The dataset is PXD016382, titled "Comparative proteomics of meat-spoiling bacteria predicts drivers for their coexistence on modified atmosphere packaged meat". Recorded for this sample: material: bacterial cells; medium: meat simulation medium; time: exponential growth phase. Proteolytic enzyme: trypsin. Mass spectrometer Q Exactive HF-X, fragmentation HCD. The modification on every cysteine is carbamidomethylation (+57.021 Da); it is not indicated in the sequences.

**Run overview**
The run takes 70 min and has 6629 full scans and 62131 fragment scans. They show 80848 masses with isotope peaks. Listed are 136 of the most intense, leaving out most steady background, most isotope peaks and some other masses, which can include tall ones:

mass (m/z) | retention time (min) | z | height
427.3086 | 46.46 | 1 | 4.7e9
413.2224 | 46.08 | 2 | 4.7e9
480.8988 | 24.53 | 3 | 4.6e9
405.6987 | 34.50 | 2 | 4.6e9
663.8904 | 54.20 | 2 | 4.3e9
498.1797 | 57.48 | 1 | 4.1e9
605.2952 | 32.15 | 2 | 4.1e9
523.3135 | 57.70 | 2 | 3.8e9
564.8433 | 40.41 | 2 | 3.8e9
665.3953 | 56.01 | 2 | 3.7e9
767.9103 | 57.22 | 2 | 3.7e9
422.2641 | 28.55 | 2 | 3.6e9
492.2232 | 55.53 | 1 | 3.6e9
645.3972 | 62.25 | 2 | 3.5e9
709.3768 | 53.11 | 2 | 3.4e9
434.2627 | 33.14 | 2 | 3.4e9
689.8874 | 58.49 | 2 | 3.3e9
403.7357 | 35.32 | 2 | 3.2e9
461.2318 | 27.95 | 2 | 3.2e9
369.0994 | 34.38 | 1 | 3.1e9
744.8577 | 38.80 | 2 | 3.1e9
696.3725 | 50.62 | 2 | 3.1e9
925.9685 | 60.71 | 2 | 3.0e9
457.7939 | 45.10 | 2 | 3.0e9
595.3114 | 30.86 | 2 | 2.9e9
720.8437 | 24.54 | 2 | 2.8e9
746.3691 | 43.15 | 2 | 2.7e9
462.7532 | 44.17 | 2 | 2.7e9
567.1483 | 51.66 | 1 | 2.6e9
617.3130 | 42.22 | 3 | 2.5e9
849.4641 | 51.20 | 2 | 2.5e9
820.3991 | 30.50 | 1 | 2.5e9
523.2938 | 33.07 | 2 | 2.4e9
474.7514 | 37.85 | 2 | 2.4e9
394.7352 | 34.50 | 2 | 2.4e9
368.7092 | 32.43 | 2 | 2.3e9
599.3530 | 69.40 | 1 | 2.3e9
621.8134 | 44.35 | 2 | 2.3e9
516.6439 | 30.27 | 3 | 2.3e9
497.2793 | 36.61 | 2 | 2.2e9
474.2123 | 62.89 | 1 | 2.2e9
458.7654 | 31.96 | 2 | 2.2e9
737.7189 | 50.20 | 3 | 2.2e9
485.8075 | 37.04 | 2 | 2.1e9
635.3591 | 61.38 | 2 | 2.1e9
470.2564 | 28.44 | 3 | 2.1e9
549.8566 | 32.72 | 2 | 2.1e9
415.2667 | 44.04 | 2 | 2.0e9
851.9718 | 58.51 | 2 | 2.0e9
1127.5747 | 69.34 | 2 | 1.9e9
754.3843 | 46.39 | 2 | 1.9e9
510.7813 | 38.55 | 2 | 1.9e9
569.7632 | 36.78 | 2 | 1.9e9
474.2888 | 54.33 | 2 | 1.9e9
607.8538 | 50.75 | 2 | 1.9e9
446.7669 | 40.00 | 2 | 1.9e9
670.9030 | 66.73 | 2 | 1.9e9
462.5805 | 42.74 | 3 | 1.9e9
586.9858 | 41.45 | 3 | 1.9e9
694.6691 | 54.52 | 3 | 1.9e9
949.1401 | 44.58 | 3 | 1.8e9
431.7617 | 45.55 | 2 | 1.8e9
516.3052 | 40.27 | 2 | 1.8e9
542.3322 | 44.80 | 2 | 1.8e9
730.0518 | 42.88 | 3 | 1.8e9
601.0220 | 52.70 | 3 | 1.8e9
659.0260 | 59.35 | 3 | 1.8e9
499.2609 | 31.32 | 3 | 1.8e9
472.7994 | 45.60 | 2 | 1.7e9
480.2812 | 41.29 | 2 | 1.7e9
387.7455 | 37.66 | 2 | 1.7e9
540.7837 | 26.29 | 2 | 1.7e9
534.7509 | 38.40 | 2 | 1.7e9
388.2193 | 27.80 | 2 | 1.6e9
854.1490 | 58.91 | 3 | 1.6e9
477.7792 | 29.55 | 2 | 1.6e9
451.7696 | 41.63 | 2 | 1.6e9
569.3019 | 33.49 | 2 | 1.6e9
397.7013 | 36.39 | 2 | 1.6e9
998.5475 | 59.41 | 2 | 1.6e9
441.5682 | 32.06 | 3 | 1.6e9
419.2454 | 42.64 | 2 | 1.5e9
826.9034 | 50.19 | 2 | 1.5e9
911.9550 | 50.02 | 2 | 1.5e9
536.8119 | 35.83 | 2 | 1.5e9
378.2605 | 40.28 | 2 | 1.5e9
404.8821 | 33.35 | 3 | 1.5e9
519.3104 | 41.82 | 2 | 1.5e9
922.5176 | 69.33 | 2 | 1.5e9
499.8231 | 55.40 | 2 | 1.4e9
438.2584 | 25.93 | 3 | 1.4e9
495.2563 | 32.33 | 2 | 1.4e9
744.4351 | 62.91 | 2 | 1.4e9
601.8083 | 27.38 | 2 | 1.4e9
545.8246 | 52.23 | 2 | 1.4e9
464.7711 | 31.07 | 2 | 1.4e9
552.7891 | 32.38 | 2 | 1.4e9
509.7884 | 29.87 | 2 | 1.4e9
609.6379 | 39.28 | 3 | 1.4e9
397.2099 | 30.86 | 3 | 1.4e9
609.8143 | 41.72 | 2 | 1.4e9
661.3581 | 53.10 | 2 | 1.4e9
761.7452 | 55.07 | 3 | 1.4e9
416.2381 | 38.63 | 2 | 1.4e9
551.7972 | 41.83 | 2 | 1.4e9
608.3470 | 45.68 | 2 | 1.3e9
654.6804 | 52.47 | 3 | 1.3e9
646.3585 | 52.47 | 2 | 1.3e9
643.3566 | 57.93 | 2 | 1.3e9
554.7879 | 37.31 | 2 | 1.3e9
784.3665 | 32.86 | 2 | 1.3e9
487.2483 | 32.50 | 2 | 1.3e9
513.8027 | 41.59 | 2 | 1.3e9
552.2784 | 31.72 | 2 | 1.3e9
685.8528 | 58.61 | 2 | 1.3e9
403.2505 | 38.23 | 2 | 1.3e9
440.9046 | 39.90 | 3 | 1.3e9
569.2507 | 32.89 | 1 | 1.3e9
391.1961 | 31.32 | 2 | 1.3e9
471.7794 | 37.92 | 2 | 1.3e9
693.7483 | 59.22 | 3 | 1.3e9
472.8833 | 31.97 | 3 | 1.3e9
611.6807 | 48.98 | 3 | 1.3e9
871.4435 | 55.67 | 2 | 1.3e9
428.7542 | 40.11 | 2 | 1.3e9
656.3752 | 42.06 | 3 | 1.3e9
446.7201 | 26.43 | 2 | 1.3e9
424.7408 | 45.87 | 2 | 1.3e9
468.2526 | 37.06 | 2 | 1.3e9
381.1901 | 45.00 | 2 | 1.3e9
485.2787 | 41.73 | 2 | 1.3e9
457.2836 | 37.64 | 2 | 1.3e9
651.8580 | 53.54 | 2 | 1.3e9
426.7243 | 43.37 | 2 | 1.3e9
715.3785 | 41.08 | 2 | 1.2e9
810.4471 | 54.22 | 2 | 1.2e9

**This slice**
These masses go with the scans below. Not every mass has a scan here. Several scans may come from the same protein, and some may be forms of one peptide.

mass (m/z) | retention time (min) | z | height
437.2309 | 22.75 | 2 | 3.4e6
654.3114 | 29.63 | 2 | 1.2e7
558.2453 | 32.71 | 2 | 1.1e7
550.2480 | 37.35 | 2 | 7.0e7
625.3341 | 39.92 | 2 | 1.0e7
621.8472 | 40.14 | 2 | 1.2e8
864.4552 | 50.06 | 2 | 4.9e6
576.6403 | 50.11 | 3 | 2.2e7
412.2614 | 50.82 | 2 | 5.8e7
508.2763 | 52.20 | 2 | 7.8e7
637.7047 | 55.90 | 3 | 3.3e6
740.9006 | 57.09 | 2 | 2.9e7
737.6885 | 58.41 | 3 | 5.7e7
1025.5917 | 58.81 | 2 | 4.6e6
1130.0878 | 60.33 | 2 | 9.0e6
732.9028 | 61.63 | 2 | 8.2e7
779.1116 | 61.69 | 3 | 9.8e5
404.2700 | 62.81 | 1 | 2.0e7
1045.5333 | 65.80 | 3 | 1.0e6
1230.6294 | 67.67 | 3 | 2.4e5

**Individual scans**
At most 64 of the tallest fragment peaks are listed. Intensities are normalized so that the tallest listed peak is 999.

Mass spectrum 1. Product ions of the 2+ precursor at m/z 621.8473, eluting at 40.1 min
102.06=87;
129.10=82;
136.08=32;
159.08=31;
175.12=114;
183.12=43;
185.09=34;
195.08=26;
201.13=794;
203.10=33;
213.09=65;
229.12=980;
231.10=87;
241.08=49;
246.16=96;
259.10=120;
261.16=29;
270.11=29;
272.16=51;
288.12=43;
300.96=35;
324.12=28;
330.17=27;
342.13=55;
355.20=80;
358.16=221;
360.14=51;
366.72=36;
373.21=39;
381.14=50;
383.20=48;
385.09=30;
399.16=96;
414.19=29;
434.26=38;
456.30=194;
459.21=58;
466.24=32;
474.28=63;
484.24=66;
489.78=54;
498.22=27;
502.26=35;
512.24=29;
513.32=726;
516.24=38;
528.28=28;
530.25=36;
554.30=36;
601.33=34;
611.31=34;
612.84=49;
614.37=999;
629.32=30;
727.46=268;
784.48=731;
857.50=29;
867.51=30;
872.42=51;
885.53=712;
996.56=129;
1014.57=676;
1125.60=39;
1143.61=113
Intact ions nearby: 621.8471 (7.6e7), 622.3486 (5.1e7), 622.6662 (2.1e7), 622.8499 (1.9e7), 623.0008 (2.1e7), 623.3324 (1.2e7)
Fragment ions: y1 +R = 175.12; y2 +A = 246.16; y4 +PI = 456.30; y5 +G = 513.32; y6 +T = 614.37; y7 +L = 727.46; y8 +G = 784.48; y9 +T = 885.53; y10 +E = 1014.57; y11 +E = 1143.61; b2 +VE = 229.12; b3 +E = 358.16; b4 +T = 459.21; b5 +G = 516.24; b6 +L = 629.32; y9-18 = 867.51; y9-18(2+) = 434.26; y10-18 = 996.56; y11-18 = 1125.60; b5-18 = 498.22; b6-18 = 611.31; a2 = 201.13; a3 = 330.17; a6 = 601.33; parent-18(2+) = 612.84; int. TG = 159.08; int. ET-28 = 203.10; int. ET-18 = 213.09; int. ET = 231.10; int. EE-18 = 241.08; int. EE = 259.10; int. ETG-18 = 270.11; int. TGL = 272.16; int. ETG = 288.12; int. EET-18 = 342.13; int. EET = 360.14; int. TGLT = 373.21; immonium E = 102.06
Match: VEETGLTGPIAR (almost certain, 99%)
Protein: Aspartate--tRNA(Asp/Asn) ligase (aspS, A0AAW9K0X2)

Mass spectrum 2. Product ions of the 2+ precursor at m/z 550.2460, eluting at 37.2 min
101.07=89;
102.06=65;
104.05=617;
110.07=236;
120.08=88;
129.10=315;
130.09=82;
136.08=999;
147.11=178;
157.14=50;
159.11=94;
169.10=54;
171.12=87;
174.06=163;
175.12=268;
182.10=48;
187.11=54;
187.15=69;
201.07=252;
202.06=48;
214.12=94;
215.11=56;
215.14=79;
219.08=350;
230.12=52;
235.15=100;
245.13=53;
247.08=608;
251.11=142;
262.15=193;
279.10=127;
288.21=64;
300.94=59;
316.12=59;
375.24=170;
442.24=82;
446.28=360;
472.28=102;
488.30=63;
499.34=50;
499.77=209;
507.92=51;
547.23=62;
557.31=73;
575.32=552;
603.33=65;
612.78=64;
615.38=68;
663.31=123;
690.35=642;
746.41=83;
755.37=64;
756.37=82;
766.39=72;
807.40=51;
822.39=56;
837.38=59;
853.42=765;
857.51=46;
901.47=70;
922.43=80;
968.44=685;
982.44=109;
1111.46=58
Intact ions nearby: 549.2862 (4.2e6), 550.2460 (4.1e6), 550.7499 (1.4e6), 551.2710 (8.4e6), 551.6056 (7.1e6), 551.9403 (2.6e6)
Fragment ions: y1 +R = 175.12; y2 +S = 262.15; y3 +I = 375.24; y4 +A = 446.28; y5 +E = 575.32; y6 +D = 690.35; y7 +Y = 853.42; y8 +D = 968.44; b2 +MD = 247.08; y2-17 = 245.13; y5-18 = 557.31; a2 = 219.08; int. DY-28 = 251.11; int. DY = 279.10; int. DEA = 316.12; immonium E = 102.06; immonium M = 104.05; immonium Y = 136.08
Match: MDYDEAISR (almost certain, 99%)
Protein: Aspartate--tRNA(Asp/Asn) ligase (aspS, A0AAW9K0X2)

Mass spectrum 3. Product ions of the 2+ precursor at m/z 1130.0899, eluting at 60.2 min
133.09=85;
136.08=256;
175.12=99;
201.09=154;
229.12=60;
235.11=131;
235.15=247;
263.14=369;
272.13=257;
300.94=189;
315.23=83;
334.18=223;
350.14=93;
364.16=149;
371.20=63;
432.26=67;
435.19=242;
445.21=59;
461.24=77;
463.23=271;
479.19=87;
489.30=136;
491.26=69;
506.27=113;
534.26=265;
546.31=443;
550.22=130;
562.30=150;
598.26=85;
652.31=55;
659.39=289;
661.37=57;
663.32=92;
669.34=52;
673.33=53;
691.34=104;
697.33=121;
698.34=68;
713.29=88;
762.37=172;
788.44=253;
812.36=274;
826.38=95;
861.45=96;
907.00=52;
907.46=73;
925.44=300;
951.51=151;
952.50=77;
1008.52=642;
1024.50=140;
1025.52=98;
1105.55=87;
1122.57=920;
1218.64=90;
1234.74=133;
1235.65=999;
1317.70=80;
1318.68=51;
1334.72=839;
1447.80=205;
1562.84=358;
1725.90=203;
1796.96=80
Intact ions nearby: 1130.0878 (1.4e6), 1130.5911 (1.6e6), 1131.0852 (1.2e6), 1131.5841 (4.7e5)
Fragment ions: y1 +R = 175.12; y4 +GSL = 432.26; y6 +GG = 546.31; y7 +L = 659.39; y8 +E = 788.44; y9 +Y = 951.51; y10 +G = 1008.52; y11 +N = 1122.57; y12 +L = 1235.65; y13 +V = 1334.72; y14 +I = 1447.80; y15 +D = 1562.84; y16 +Y = 1725.90; b2 +VY = 263.14; b3 +A = 334.18; b4 +E = 463.23; b5 +A = 534.26; b6 +Y = 697.33; b7 +D = 812.36; b8 +I = 925.44; b9 +V = 1024.50; y13-17 = 1317.70; b4-18 = 445.21; a2 = 235.15; a5 = 506.27; int. AE = 201.09; int. DI = 229.12; int. YA = 235.11; int. AEA = 272.13; int. AYD = 350.14; int. YAE = 364.16; int. YDIV = 491.26; immonium Y = 136.08
Match: VYAEAYDIVLNGYELGGGSLR (almost certain, 99%)
Protein: Aspartate--tRNA(Asp/Asn) ligase (aspS, A0AAW9K0X2)

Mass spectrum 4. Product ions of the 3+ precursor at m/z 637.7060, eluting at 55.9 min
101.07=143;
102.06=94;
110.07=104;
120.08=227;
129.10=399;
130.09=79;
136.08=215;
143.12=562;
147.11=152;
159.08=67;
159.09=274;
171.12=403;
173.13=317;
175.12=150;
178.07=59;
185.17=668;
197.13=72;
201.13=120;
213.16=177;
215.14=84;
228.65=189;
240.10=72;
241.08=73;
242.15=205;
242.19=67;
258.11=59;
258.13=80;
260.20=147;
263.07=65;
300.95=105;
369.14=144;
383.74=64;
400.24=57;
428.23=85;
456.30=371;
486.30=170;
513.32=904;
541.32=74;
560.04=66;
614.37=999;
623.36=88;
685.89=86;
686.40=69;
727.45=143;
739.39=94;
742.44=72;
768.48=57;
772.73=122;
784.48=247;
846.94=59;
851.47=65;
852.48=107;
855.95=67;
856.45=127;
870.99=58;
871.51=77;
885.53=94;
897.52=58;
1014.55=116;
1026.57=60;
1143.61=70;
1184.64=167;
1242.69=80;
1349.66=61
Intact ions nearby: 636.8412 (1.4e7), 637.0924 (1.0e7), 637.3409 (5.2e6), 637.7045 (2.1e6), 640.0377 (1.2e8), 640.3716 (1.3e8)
Against scan 1, the neutral mass is about 668.42 Da heavier. Shared peaks include that scan's y4, y5, y6, y7, y8, y9, y10 and y11. Moved by the same mass: scan 1's b2 to 897.52 (b8 here), b3 to 1026.57 (b9 here), b5 to 1184.64 (b11 here).
Fragment ions: y1 +R = 175.12; y4 +PIA = 456.30; y4(2+) = 228.65; y5 +G = 513.32; y6 +T = 614.37; y7 +L = 727.45; y8 +G = 784.48; y9 +T = 885.53; y10 +E = 1014.55; y11 +E = 1143.61; y12 +V = 1242.69; y13(2+) +K = 685.89; y14(2+) +L = 742.44; y16(2+) +AW = 870.99; b2 +GL = 171.12; b3 +A = 242.15; b4 +W = 428.23; b5 +L = 541.32; b7 +KV = 768.48; b8 +E = 897.52; b9 +E = 1026.57; b11 +TG = 1184.64; y8-18(2+) = 383.74; a2 = 143.12; a4 = 400.24; int. TG = 159.08; int. LT-18 = 197.13; int. LT = 215.14; int. LK = 242.19; int. AW = 258.13; immonium E = 102.06; immonium W = 159.09
Match: GLAWLKVEETGLTGPIAR (almost certain, 99%)
Protein: Aspartate--tRNA(Asp/Asn) ligase (aspS, A0AAW9K0X2)

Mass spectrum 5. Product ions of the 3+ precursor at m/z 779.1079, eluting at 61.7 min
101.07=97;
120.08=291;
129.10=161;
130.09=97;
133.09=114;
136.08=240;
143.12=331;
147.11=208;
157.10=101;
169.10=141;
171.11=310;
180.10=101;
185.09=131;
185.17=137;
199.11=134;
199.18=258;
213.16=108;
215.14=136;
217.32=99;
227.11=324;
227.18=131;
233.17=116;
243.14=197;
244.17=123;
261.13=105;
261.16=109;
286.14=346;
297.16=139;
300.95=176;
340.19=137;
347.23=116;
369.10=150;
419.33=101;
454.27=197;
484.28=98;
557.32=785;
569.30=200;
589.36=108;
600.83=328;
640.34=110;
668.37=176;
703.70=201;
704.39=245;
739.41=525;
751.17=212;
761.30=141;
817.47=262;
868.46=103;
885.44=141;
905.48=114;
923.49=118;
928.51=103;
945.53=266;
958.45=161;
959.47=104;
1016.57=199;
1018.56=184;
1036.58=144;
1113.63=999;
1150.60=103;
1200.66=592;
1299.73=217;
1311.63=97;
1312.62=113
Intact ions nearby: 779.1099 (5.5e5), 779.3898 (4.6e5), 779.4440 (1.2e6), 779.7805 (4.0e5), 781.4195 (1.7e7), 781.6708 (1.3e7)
Fragment ions: y1 +K = 147.11; y3 +SI = 347.23; y5 +EL = 589.36; y6 +D = 704.39; y7 +L = 817.47; y8 +Q = 945.53; y9 +A = 1016.57; y10 +P = 1113.63; y10(2+) = 557.32; y11 +S = 1200.66; y11(2+) = 600.83; y12 +V = 1299.73; b2 +AV = 171.11; b3 +D = 286.14; b7 = 668.37; b8 +A = 739.41; b10 +PS = 923.49; b11 +I = 1036.58; y1-18 = 129.10; y1-17 = 130.09; y8-17 = 928.51; b10-18 = 905.48; b11-18 = 1018.56; a2 = 143.12; int. PS-28 = 157.10; int. AP = 169.10; int. PS = 185.09; int. IV-28 = 185.17; int. IV = 213.16; int. LT = 215.14; int. EL = 243.14; int. PAQ = 297.16; int. PLTAA = 454.27; immonium Q = 101.07
Match: AVDPLTAAPSIVSPAQLDELSIK (almost certain, 99%)
Protein: Aspartate--tRNA(Asp/Asn) ligase (aspS, A0AAW9K0X2)

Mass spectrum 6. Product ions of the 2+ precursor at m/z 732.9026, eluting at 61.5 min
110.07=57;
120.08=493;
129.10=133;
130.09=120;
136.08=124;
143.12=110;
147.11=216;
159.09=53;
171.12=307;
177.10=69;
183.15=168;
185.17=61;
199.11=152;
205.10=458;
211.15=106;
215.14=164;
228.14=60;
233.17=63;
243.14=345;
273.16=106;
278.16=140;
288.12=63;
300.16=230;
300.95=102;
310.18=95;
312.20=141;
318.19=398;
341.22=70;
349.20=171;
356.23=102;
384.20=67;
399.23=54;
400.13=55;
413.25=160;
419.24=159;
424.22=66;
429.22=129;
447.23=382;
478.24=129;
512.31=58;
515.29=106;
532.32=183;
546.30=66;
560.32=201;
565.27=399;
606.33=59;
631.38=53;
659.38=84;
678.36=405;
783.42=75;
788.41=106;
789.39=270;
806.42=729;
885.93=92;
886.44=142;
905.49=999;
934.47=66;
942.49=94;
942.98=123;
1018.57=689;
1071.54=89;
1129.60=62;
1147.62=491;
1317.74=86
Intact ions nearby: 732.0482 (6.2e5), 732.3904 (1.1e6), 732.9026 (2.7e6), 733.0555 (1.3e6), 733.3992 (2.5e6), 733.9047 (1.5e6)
Fragment ions: y1 +K = 147.11; y2 +M = 278.16; y3 +A = 349.20; y4 +E = 478.24; y5 +S = 565.27; y6 +L = 678.36; y7 +Q = 806.42; y8 +V = 905.49; y9 +L = 1018.57; y10 +E = 1147.62; b2 +FG = 205.10; b3 +L = 318.19; b4 +E = 447.23; b5 +L = 560.32; b6 +V = 659.38; y1-18 = 129.10; y1-17 = 130.09; y7-18 = 788.41; y7-17 = 789.39; y10-18 = 1129.60; b4-18 = 429.22; a2 = 177.10; a4 = 419.24; a5 = 532.32; int. GL-28 = 143.12; int. GL = 171.12; int. LE-28 = 215.14; int. VQ = 228.14; int. LE = 243.14; int. SEA = 288.12; int. GLE = 300.16; int. LVQ = 341.22; int. LEL = 356.23; int. GLEL = 413.25; immonium F = 120.08
Match: FGLELVQLSEAMK (almost certain, 99%)
Protein: Aspartate--tRNA(Asp/Asn) ligase (aspS, A0AAW9K0X2)
Probably co-isolated: TPILGLDVWEHAYYLNYK (3+), giving b2 = 199.11; y2 = 310.18; b3 = 312.20; y3 = 424.22; y7 = 934.47; y8 = 1071.54

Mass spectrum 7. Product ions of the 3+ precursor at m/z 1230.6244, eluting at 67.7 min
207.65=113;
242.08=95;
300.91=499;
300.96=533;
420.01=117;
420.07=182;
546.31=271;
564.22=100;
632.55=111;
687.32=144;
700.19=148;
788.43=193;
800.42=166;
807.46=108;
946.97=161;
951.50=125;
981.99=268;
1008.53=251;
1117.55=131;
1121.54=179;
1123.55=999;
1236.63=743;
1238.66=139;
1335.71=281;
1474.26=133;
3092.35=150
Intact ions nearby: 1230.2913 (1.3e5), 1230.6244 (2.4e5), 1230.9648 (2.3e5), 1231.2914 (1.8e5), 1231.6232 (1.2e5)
Fragment ions: y6 = 546.31; y8 +EL = 788.43; y9 +Y = 951.50; y10 +G = 1008.53; y11 +N[Deamidated] = 1123.55; y12 +L = 1236.63; y13 +V = 1335.71; b6 = 687.32; b7 +L = 800.42; b10 +TTD = 1117.55; b18(2+) = 981.99
Match: ESDIELLTTDPSKVYAEAYDIVLN[Deamidated]GYELGGGSLR with an M+1 precursor (highly likely, 90%)
Protein: Aspartate--tRNA(Asp/Asn) ligase (aspS, A0AAW9K0X2)

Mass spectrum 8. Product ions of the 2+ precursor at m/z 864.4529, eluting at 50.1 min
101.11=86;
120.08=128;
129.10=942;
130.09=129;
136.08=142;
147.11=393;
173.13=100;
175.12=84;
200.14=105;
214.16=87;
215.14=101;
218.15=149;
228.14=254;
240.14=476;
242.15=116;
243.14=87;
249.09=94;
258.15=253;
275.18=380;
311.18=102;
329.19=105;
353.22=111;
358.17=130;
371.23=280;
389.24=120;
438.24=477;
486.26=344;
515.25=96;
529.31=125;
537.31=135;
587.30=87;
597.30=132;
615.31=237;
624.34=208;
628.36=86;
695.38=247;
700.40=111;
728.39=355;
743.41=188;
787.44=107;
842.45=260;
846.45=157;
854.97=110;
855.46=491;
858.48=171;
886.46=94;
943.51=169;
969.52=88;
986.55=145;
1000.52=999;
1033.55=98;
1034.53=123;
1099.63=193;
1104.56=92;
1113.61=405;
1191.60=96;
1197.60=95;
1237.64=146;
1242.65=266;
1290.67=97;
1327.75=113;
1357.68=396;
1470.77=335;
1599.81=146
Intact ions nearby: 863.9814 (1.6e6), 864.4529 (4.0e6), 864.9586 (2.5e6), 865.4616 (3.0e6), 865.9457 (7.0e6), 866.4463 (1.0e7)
Fragment ions: y1 +K = 147.11; y2 +A = 218.15; y3 +G = 275.18; y4 +Y = 438.24; y5 +V = 537.31; y6 +S = 624.34; y7 +A = 695.38; y8 +F = 842.45; y9 +T = 943.51; y10 +G = 1000.52; y11 +L = 1113.61; y12 +E = 1242.65; y13 +D = 1357.68; y14 +I = 1470.77; y15 +E = 1599.81; b2 +KE = 258.15; b3 +I = 371.23; b4 +D = 486.26; b5 +E = 615.31; b6 +L = 728.39; b8 +GT = 886.46; b10 +FA = 1104.56; b11 +S = 1191.60; b12 +V = 1290.67; y1-18 = 129.10; y1-17 = 130.09; y2-18 = 200.14; b2-18 = 240.14; b3-18 = 353.22; b5-18 = 597.30; b11-18(2+) = 587.30; a1 = 101.11; parent-18(2+) = 855.46; int. EI-28 = 215.14; int. EI = 243.14; int. EID = 358.17; immonium F = 120.08; immonium Y = 136.08
Match: KEIDELGTFASVYGAK (highly likely, 90%)
Protein: Aspartate--tRNA(Asp/Asn) ligase (aspS, A0AAW9K0X2)

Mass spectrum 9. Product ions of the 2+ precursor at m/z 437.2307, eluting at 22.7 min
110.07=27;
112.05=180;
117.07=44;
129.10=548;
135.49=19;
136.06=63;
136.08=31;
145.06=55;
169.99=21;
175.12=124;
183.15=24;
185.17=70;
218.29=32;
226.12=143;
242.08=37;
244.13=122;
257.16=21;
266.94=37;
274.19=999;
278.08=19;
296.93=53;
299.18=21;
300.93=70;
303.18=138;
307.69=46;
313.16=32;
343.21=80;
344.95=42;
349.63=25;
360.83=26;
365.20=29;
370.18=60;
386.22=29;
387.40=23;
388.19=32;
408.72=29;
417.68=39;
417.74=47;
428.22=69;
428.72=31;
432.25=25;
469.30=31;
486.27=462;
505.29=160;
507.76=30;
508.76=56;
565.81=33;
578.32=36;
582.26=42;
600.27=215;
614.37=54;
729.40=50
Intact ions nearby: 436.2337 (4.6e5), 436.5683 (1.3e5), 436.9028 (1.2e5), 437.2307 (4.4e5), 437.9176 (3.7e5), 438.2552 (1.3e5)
Fragment ions: y1 +R = 175.12; y2 +V = 274.19; y4 +PD = 486.27; y5 +K = 614.37; y5(2+) = 307.69; y6 +D = 729.40; y6(2+) = 365.20; y7(2+) +S = 408.72; b2 +GS = 145.06; b4 +DK = 388.19; b6 +PD = 600.27; y2-17 = 257.16; y5-17(2+) = 299.18; b3-18 = 242.08; b4-18 = 370.18; b6-18 = 582.26; a2 = 117.07; parent-18(2+) = 428.22; parent-17(2+) = 428.72; int. DK = 244.13
Match: GSDKPDVR (almost certain, 98%)
Protein: Aspartate--tRNA(Asp/Asn) ligase (aspS, A0AAW9K0X2)

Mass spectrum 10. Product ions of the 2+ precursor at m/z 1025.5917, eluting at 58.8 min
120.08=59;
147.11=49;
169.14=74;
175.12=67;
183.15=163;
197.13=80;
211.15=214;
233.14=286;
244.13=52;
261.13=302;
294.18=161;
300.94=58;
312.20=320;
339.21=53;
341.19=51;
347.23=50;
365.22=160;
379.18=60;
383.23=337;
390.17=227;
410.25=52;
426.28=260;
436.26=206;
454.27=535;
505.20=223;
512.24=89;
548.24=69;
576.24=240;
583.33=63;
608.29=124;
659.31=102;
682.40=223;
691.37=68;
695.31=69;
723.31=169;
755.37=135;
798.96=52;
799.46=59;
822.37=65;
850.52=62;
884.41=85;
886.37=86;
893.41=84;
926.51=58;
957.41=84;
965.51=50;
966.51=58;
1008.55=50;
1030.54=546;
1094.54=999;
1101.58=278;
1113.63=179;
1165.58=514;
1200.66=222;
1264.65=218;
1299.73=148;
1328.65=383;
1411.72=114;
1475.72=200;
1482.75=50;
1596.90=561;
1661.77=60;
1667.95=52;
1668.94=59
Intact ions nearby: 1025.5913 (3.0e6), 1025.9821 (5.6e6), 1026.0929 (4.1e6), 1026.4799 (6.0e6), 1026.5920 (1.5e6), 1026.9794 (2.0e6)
Against scan 5, this peptide measures about 285.13 Da lighter. The peaks in common include that scan's y1, y3, y10, y11 and y12. Moved by the same mass: scan 5's b7 to 383.23 (b4 here), b8 to 454.27 (b5 here).
Fragment ions: y1 +K = 147.11; y3 +SI = 347.23; y10 = 1113.63; y11 +S = 1200.66; y12 +V = 1299.73; y15 +PSI = 1596.90; y15(2+) = 798.96; y16 +A = 1667.95; b2 +PL = 211.15; b3 +T = 312.20; b4 +A = 383.23; b5 +A = 454.27; b9 = 850.52; y7-18 = 799.46; b3-18 = 294.18; b4-18 = 365.22; b5-18 = 436.26; a2 = 183.15; a5 = 426.28; int. TAA = 244.13; int. TAAP = 341.19; int. PAQL = 410.25; y16 iso1 = 1668.94
Match: PLTAAPSIVSPAQLDELSIK (highly likely, 90%)
Protein: Aspartate--tRNA(Asp/Asn) ligase (aspS, A0AAW9K0X2)

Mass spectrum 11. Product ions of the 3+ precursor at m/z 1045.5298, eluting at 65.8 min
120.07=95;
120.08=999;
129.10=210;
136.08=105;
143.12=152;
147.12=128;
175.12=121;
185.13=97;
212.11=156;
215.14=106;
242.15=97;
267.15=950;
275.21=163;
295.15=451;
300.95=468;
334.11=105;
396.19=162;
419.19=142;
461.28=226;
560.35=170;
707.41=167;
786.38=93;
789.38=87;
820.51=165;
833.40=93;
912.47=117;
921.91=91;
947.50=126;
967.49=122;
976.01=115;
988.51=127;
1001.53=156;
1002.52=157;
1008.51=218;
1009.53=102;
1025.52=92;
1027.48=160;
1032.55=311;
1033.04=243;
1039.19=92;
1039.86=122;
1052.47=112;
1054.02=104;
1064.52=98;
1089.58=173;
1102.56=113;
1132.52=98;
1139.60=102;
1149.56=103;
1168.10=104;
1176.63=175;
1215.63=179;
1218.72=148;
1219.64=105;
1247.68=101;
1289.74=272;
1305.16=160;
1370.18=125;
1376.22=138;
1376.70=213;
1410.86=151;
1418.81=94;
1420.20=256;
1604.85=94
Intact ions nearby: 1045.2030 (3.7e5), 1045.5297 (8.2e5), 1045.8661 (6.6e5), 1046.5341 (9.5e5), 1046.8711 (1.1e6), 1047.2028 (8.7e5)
Fragment ions: y1 +K = 147.12; y2 +K = 275.21; y4 +AD = 461.28; y5 +V = 560.35; y6 +F = 707.41; y7 +L = 820.51; y11 = 1218.72; y12 +A = 1289.74; y13 +E = 1418.81; y15 +DA = 1604.85; y18(2+) +QAM[Oxidation] = 976.01; y19(2+) +I = 1032.55; y21(2+) +TI = 1139.60; y24(2+) +DSE = 1305.16; y26(2+) +TE = 1420.20; b2 +FF = 295.15; b3 +T = 396.19; y1-18 = 129.10; y18-17(2+) = 967.49; b9-18 = 1052.47; a2 = 267.15; parent-18(3+) = 1039.19; int. TI = 215.14; int. IQ = 242.15; int. AM[Oxidation]D = 334.11; immonium F = 120.08
Match: FFTEDSETIIQAM[Oxidation]DAEAGDLLLFVADKK with an M+1 precursor (almost certain, 99%)
Protein: Aspartate--tRNA(Asp/Asn) ligase (aspS, A0AAW9K0X2)

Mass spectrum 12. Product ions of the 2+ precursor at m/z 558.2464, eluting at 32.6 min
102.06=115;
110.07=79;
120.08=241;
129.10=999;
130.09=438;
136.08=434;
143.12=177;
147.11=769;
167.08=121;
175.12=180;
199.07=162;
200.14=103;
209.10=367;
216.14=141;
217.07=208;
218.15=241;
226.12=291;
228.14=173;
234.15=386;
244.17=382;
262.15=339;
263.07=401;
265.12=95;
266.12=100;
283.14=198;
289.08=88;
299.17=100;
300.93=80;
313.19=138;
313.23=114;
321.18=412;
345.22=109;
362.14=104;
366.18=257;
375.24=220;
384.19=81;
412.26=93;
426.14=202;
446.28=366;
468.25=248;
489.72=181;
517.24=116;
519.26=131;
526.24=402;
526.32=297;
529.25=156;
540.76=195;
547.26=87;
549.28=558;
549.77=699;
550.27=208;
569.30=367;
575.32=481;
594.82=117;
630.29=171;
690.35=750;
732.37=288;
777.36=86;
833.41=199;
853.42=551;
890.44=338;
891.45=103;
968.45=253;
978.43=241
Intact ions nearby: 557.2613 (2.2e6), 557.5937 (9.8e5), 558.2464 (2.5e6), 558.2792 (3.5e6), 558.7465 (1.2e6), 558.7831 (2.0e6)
Relative to scan 2, the neutral mass is about 16.00 Da heavier. Recurring here: scan 2's y1, y2, y3, y4, y5, y6, y7 and y8. Moved by the same mass: that scan's b2 to 263.07.
Fragment ions: y1 +R = 175.12; y2 +S = 262.15; y3 +I = 375.24; y4 +A = 446.28; y5 +E = 575.32; y6 +D = 690.35; y7 +Y = 853.42; y8 +D = 968.45; b2 +M[Oxidation]D = 263.07; b3 +Y = 426.14; b2-64 = 199.07; b3-64 = 362.14; parent-64(2+) = 526.24; immonium E = 102.06; immonium Y = 136.08
Match: M[Oxidation]DYDEAISR (almost certain, 99%)
Protein: Aspartate--tRNA(Asp/Asn) ligase (aspS, A0AAW9K0X2)

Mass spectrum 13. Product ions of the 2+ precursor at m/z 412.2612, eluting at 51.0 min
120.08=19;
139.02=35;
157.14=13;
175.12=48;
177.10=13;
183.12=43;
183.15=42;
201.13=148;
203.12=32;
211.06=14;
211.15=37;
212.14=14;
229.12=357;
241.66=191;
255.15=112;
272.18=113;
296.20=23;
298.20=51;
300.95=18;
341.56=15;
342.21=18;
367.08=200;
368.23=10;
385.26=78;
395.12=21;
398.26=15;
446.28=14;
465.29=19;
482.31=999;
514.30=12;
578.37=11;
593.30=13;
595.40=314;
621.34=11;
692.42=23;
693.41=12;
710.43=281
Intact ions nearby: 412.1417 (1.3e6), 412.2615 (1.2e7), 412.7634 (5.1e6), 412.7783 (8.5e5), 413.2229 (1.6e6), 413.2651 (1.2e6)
Fragment ions: y1 +R = 175.12; y2 +P = 272.18; y3 +L = 385.26; y4 +P = 482.31; y4(2+) = 241.66; y5 +L = 595.40; y5(2+) = 298.20; y6 +D = 710.43; b2 +ID = 229.12; b3 +L = 342.21; y2-17 = 255.15; y3-17 = 368.23; y4-17 = 465.29; y5-17 = 578.37; y6-18 = 692.42; a2 = 201.13; int. LP-28 = 183.15; int. LP = 211.15
Match: IDLPLPR (almost certain, 99%)
Protein: Aspartate--tRNA(Asp/Asn) ligase (aspS, A0AAW9K0X2)

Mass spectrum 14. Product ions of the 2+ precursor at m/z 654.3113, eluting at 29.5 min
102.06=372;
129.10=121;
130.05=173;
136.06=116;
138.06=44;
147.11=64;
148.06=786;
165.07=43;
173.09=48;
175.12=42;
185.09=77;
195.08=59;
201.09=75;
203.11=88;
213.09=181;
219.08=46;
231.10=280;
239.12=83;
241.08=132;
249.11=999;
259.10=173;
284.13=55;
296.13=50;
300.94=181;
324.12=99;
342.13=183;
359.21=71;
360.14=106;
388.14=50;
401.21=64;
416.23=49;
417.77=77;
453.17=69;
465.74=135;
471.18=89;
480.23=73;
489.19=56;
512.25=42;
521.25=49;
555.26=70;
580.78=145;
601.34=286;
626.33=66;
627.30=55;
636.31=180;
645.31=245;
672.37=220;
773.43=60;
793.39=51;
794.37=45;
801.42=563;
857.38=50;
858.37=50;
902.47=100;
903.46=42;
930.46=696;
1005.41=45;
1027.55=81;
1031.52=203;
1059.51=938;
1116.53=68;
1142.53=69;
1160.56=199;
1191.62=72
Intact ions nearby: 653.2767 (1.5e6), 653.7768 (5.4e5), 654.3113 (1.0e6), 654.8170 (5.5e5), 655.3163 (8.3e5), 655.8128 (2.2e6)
Fragment ions: y1 +E = 148.06; y2 +T = 249.11; b2 +TT = 203.11; b3 +R = 359.21; b5 +IE = 601.34; b6 +A = 672.37; b7 +E = 801.42; b7(2+) = 401.21; b8 +E = 930.46; b8(2+) = 465.74; b9 +E = 1059.51; b10 +T = 1160.56; b10(2+) = 580.78; y1-18 = 130.05; y2-18 = 231.10; y3-18 = 360.14; y4-18 = 489.19; b2-18 = 185.09; b9-18(2+) = 521.25; a7 = 773.43; a8 = 902.47; a9 = 1031.52; parent-18(2+) = 645.31; int. EA-28 = 173.09; int. EA = 201.09; int. EE-18 = 241.08; int. EE = 259.10; immonium E = 102.06
Match: TTRIEAEEETE (almost certain, 99%)
Protein: Aspartate--tRNA(Asp/Asn) ligase (aspS, A0AAW9K0X2)

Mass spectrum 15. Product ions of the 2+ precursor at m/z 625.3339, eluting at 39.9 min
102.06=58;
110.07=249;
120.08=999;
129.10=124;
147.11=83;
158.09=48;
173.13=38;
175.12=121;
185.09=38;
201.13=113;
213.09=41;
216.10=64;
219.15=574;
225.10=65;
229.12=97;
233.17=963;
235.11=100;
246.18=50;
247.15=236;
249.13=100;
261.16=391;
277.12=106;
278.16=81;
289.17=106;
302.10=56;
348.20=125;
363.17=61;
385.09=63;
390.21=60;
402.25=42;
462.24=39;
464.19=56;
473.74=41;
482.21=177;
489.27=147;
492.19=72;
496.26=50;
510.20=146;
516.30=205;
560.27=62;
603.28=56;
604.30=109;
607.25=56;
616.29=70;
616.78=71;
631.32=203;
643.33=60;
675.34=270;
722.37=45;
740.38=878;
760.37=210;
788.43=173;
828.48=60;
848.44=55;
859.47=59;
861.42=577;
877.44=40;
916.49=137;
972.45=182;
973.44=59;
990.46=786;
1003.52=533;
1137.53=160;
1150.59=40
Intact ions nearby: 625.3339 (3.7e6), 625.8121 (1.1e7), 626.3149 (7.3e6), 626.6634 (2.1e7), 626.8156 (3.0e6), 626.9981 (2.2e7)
Fragment ions: y1 +K = 147.11; y2 +V = 246.18; y5 +GGE = 489.27; y6 +N[Deamidated] = 604.30; y7 +A = 675.34; y8 +I = 788.43; y9 +A = 859.47; y10 +G = 916.49; y11 +S = 1003.52; y12 +F = 1150.59; b2 +VF = 247.15; b5 +SGA = 462.24; y1-18 = 129.10; a2 = 219.15; int. SGA = 216.10; int. FSGA = 363.17; immonium E = 102.06; immonium F = 120.08
Match: VFSGAIAN[Deamidated]GGEVK (almost certain, 99%)
Protein: Aspartate--tRNA(Asp/Asn) ligase (aspS, A0AAW9K0X2)

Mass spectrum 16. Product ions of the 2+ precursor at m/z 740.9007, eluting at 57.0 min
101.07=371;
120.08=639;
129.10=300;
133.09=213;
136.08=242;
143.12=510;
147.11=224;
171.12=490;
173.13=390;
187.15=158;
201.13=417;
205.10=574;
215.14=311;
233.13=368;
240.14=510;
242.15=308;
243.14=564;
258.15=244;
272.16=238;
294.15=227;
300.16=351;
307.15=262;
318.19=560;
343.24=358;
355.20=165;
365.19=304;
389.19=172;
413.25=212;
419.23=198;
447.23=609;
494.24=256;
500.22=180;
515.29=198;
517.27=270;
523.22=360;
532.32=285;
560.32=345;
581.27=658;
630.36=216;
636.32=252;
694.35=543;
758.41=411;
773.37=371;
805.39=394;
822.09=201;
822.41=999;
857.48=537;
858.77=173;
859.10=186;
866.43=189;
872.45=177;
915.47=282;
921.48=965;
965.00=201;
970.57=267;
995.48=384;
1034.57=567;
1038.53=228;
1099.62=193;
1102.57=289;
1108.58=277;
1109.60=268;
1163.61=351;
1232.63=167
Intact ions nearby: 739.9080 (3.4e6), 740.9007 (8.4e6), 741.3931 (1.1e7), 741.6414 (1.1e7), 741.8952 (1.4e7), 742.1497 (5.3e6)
Against scan 6, the neutral mass is about 16.00 Da heavier. Recurring here: scan 6's b2, b3, b4, b5 and y1. Shifted by that mass: scan 6's y2 to 294.15, y3 to 365.19, y4 to 494.24, y5 to 581.27, y6 to 694.35.
Fragment ions: y1 +K = 147.11; y2 +M[Oxidation] = 294.15; y3 +A = 365.19; y4 +E = 494.24; y5 +S = 581.27; y6 +L = 694.35; y7 +Q = 822.41; y8 +V = 921.48; y9 +L = 1034.57; y10 +E = 1163.61; b2 +FG = 205.10; b3 +L = 318.19; b4 +E = 447.23; b5 +L = 560.32; y1-18 = 129.10; y5-64 = 517.27; y6-64 = 630.36; y7-64 = 758.41; y7-17 = 805.39; y8-64 = 857.48; y9-64 = 970.57; y10-64 = 1099.62; a4 = 419.23; a5 = 532.32; int. GLE = 300.16; int. GLEL = 413.25; immonium Q = 101.07; immonium F = 120.08
Match: FGLELVQLSEAM[Oxidation]K (almost certain, 99%)
Protein: Aspartate--tRNA(Asp/Asn) ligase (aspS, A0AAW9K0X2)

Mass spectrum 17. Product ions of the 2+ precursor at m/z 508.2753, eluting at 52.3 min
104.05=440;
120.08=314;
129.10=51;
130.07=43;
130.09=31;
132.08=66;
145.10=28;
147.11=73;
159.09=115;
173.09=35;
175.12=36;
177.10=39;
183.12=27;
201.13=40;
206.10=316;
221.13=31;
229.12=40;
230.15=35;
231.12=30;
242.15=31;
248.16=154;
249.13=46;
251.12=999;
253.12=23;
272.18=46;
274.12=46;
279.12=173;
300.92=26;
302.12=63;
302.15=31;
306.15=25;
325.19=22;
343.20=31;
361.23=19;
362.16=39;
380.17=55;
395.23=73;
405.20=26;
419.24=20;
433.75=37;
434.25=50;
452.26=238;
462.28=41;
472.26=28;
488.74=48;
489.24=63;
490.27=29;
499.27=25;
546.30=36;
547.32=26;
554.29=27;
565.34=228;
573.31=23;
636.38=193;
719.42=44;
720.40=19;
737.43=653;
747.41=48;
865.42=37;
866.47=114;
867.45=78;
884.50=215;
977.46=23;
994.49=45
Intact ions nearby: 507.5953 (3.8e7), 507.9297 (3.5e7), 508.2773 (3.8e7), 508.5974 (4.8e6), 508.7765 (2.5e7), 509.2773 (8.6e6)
Fragment ions: y1 +K = 147.11; y2 +T = 248.16; y3 +F = 395.23; y4 +G = 452.26; y5 +L = 565.34; y6 +A = 636.38; y7 +T = 737.43; y8 +F = 884.50; b2 +MF = 279.12; b3 +T = 380.17; y1-18 = 129.10; y1-17 = 130.09; y2-18 = 230.15; y7-18 = 719.42; y7-17 = 720.40; b3-18 = 362.16; a2 = 251.12; parent-18(2+) = 499.27; int. TA-28 = 145.10; int. TA = 173.09; int. FT-28 = 221.13; int. FT-18 = 231.12; int. ALG = 242.15; int. FT = 249.13; int. GFT = 306.15; int. TALG = 343.20; int. LGFT = 419.24; immonium M = 104.05; immonium F = 120.08
Match: MFTALGFTK (almost certain, 99%)
Protein: Aspartate--tRNA(Asp/Asn) ligase (aspS, A0AAW9K0X2)

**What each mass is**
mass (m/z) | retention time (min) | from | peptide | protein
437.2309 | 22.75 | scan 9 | GSDKPDVR | aspS
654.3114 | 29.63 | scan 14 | TTRIEAEEETE | aspS
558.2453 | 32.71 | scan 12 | M[Oxidation]DYDEAISR | aspS
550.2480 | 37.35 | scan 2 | MDYDEAISR | aspS
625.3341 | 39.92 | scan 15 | VFSGAIAN[Deamidated]GGEVK | aspS
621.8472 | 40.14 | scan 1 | VEETGLTGPIAR | aspS
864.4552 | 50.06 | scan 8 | KEIDELGTFASVYGAK | aspS
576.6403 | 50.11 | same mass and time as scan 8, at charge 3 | KEIDELGTFASVYGAK | aspS
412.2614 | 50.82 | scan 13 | IDLPLPR | aspS
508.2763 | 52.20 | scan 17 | MFTALGFTK | aspS
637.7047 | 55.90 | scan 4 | GLAWLKVEETGLTGPIAR | aspS
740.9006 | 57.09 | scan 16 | FGLELVQLSEAM[Oxidation]K | aspS
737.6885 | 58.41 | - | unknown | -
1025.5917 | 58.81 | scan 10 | PLTAAPSIVSPAQLDELSIK | aspS
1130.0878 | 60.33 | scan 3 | VYAEAYDIVLNGYELGGGSLR | aspS
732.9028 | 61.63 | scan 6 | FGLELVQLSEAMK | aspS
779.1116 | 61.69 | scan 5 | AVDPLTAAPSIVSPAQLDELSIK | aspS
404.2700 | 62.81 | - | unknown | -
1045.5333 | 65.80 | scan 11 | FFTEDSETIIQAM[Oxidation]DAEAGDLLLFVADKK with an M+1 precursor | aspS
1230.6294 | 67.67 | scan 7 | ESDIELLTTDPSKVYAEAYDIVLN[Deamidated]GYELGGGSLR with an M+1 precursor | aspS

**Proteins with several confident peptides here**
- Scans 1, 2, 3, 4, 5, 6, 7, 8, 9, 10, 11, 12, 13, 14, 15, 16 and 17: 15 peptides of Aspartate--tRNA(Asp/Asn) ligase (aspS, A0AAW9K0X2). These scans cover residues 269-284, 286-306, 312-324, 338-399, 457-490, 500-508 and 561-594 of its 594 residues.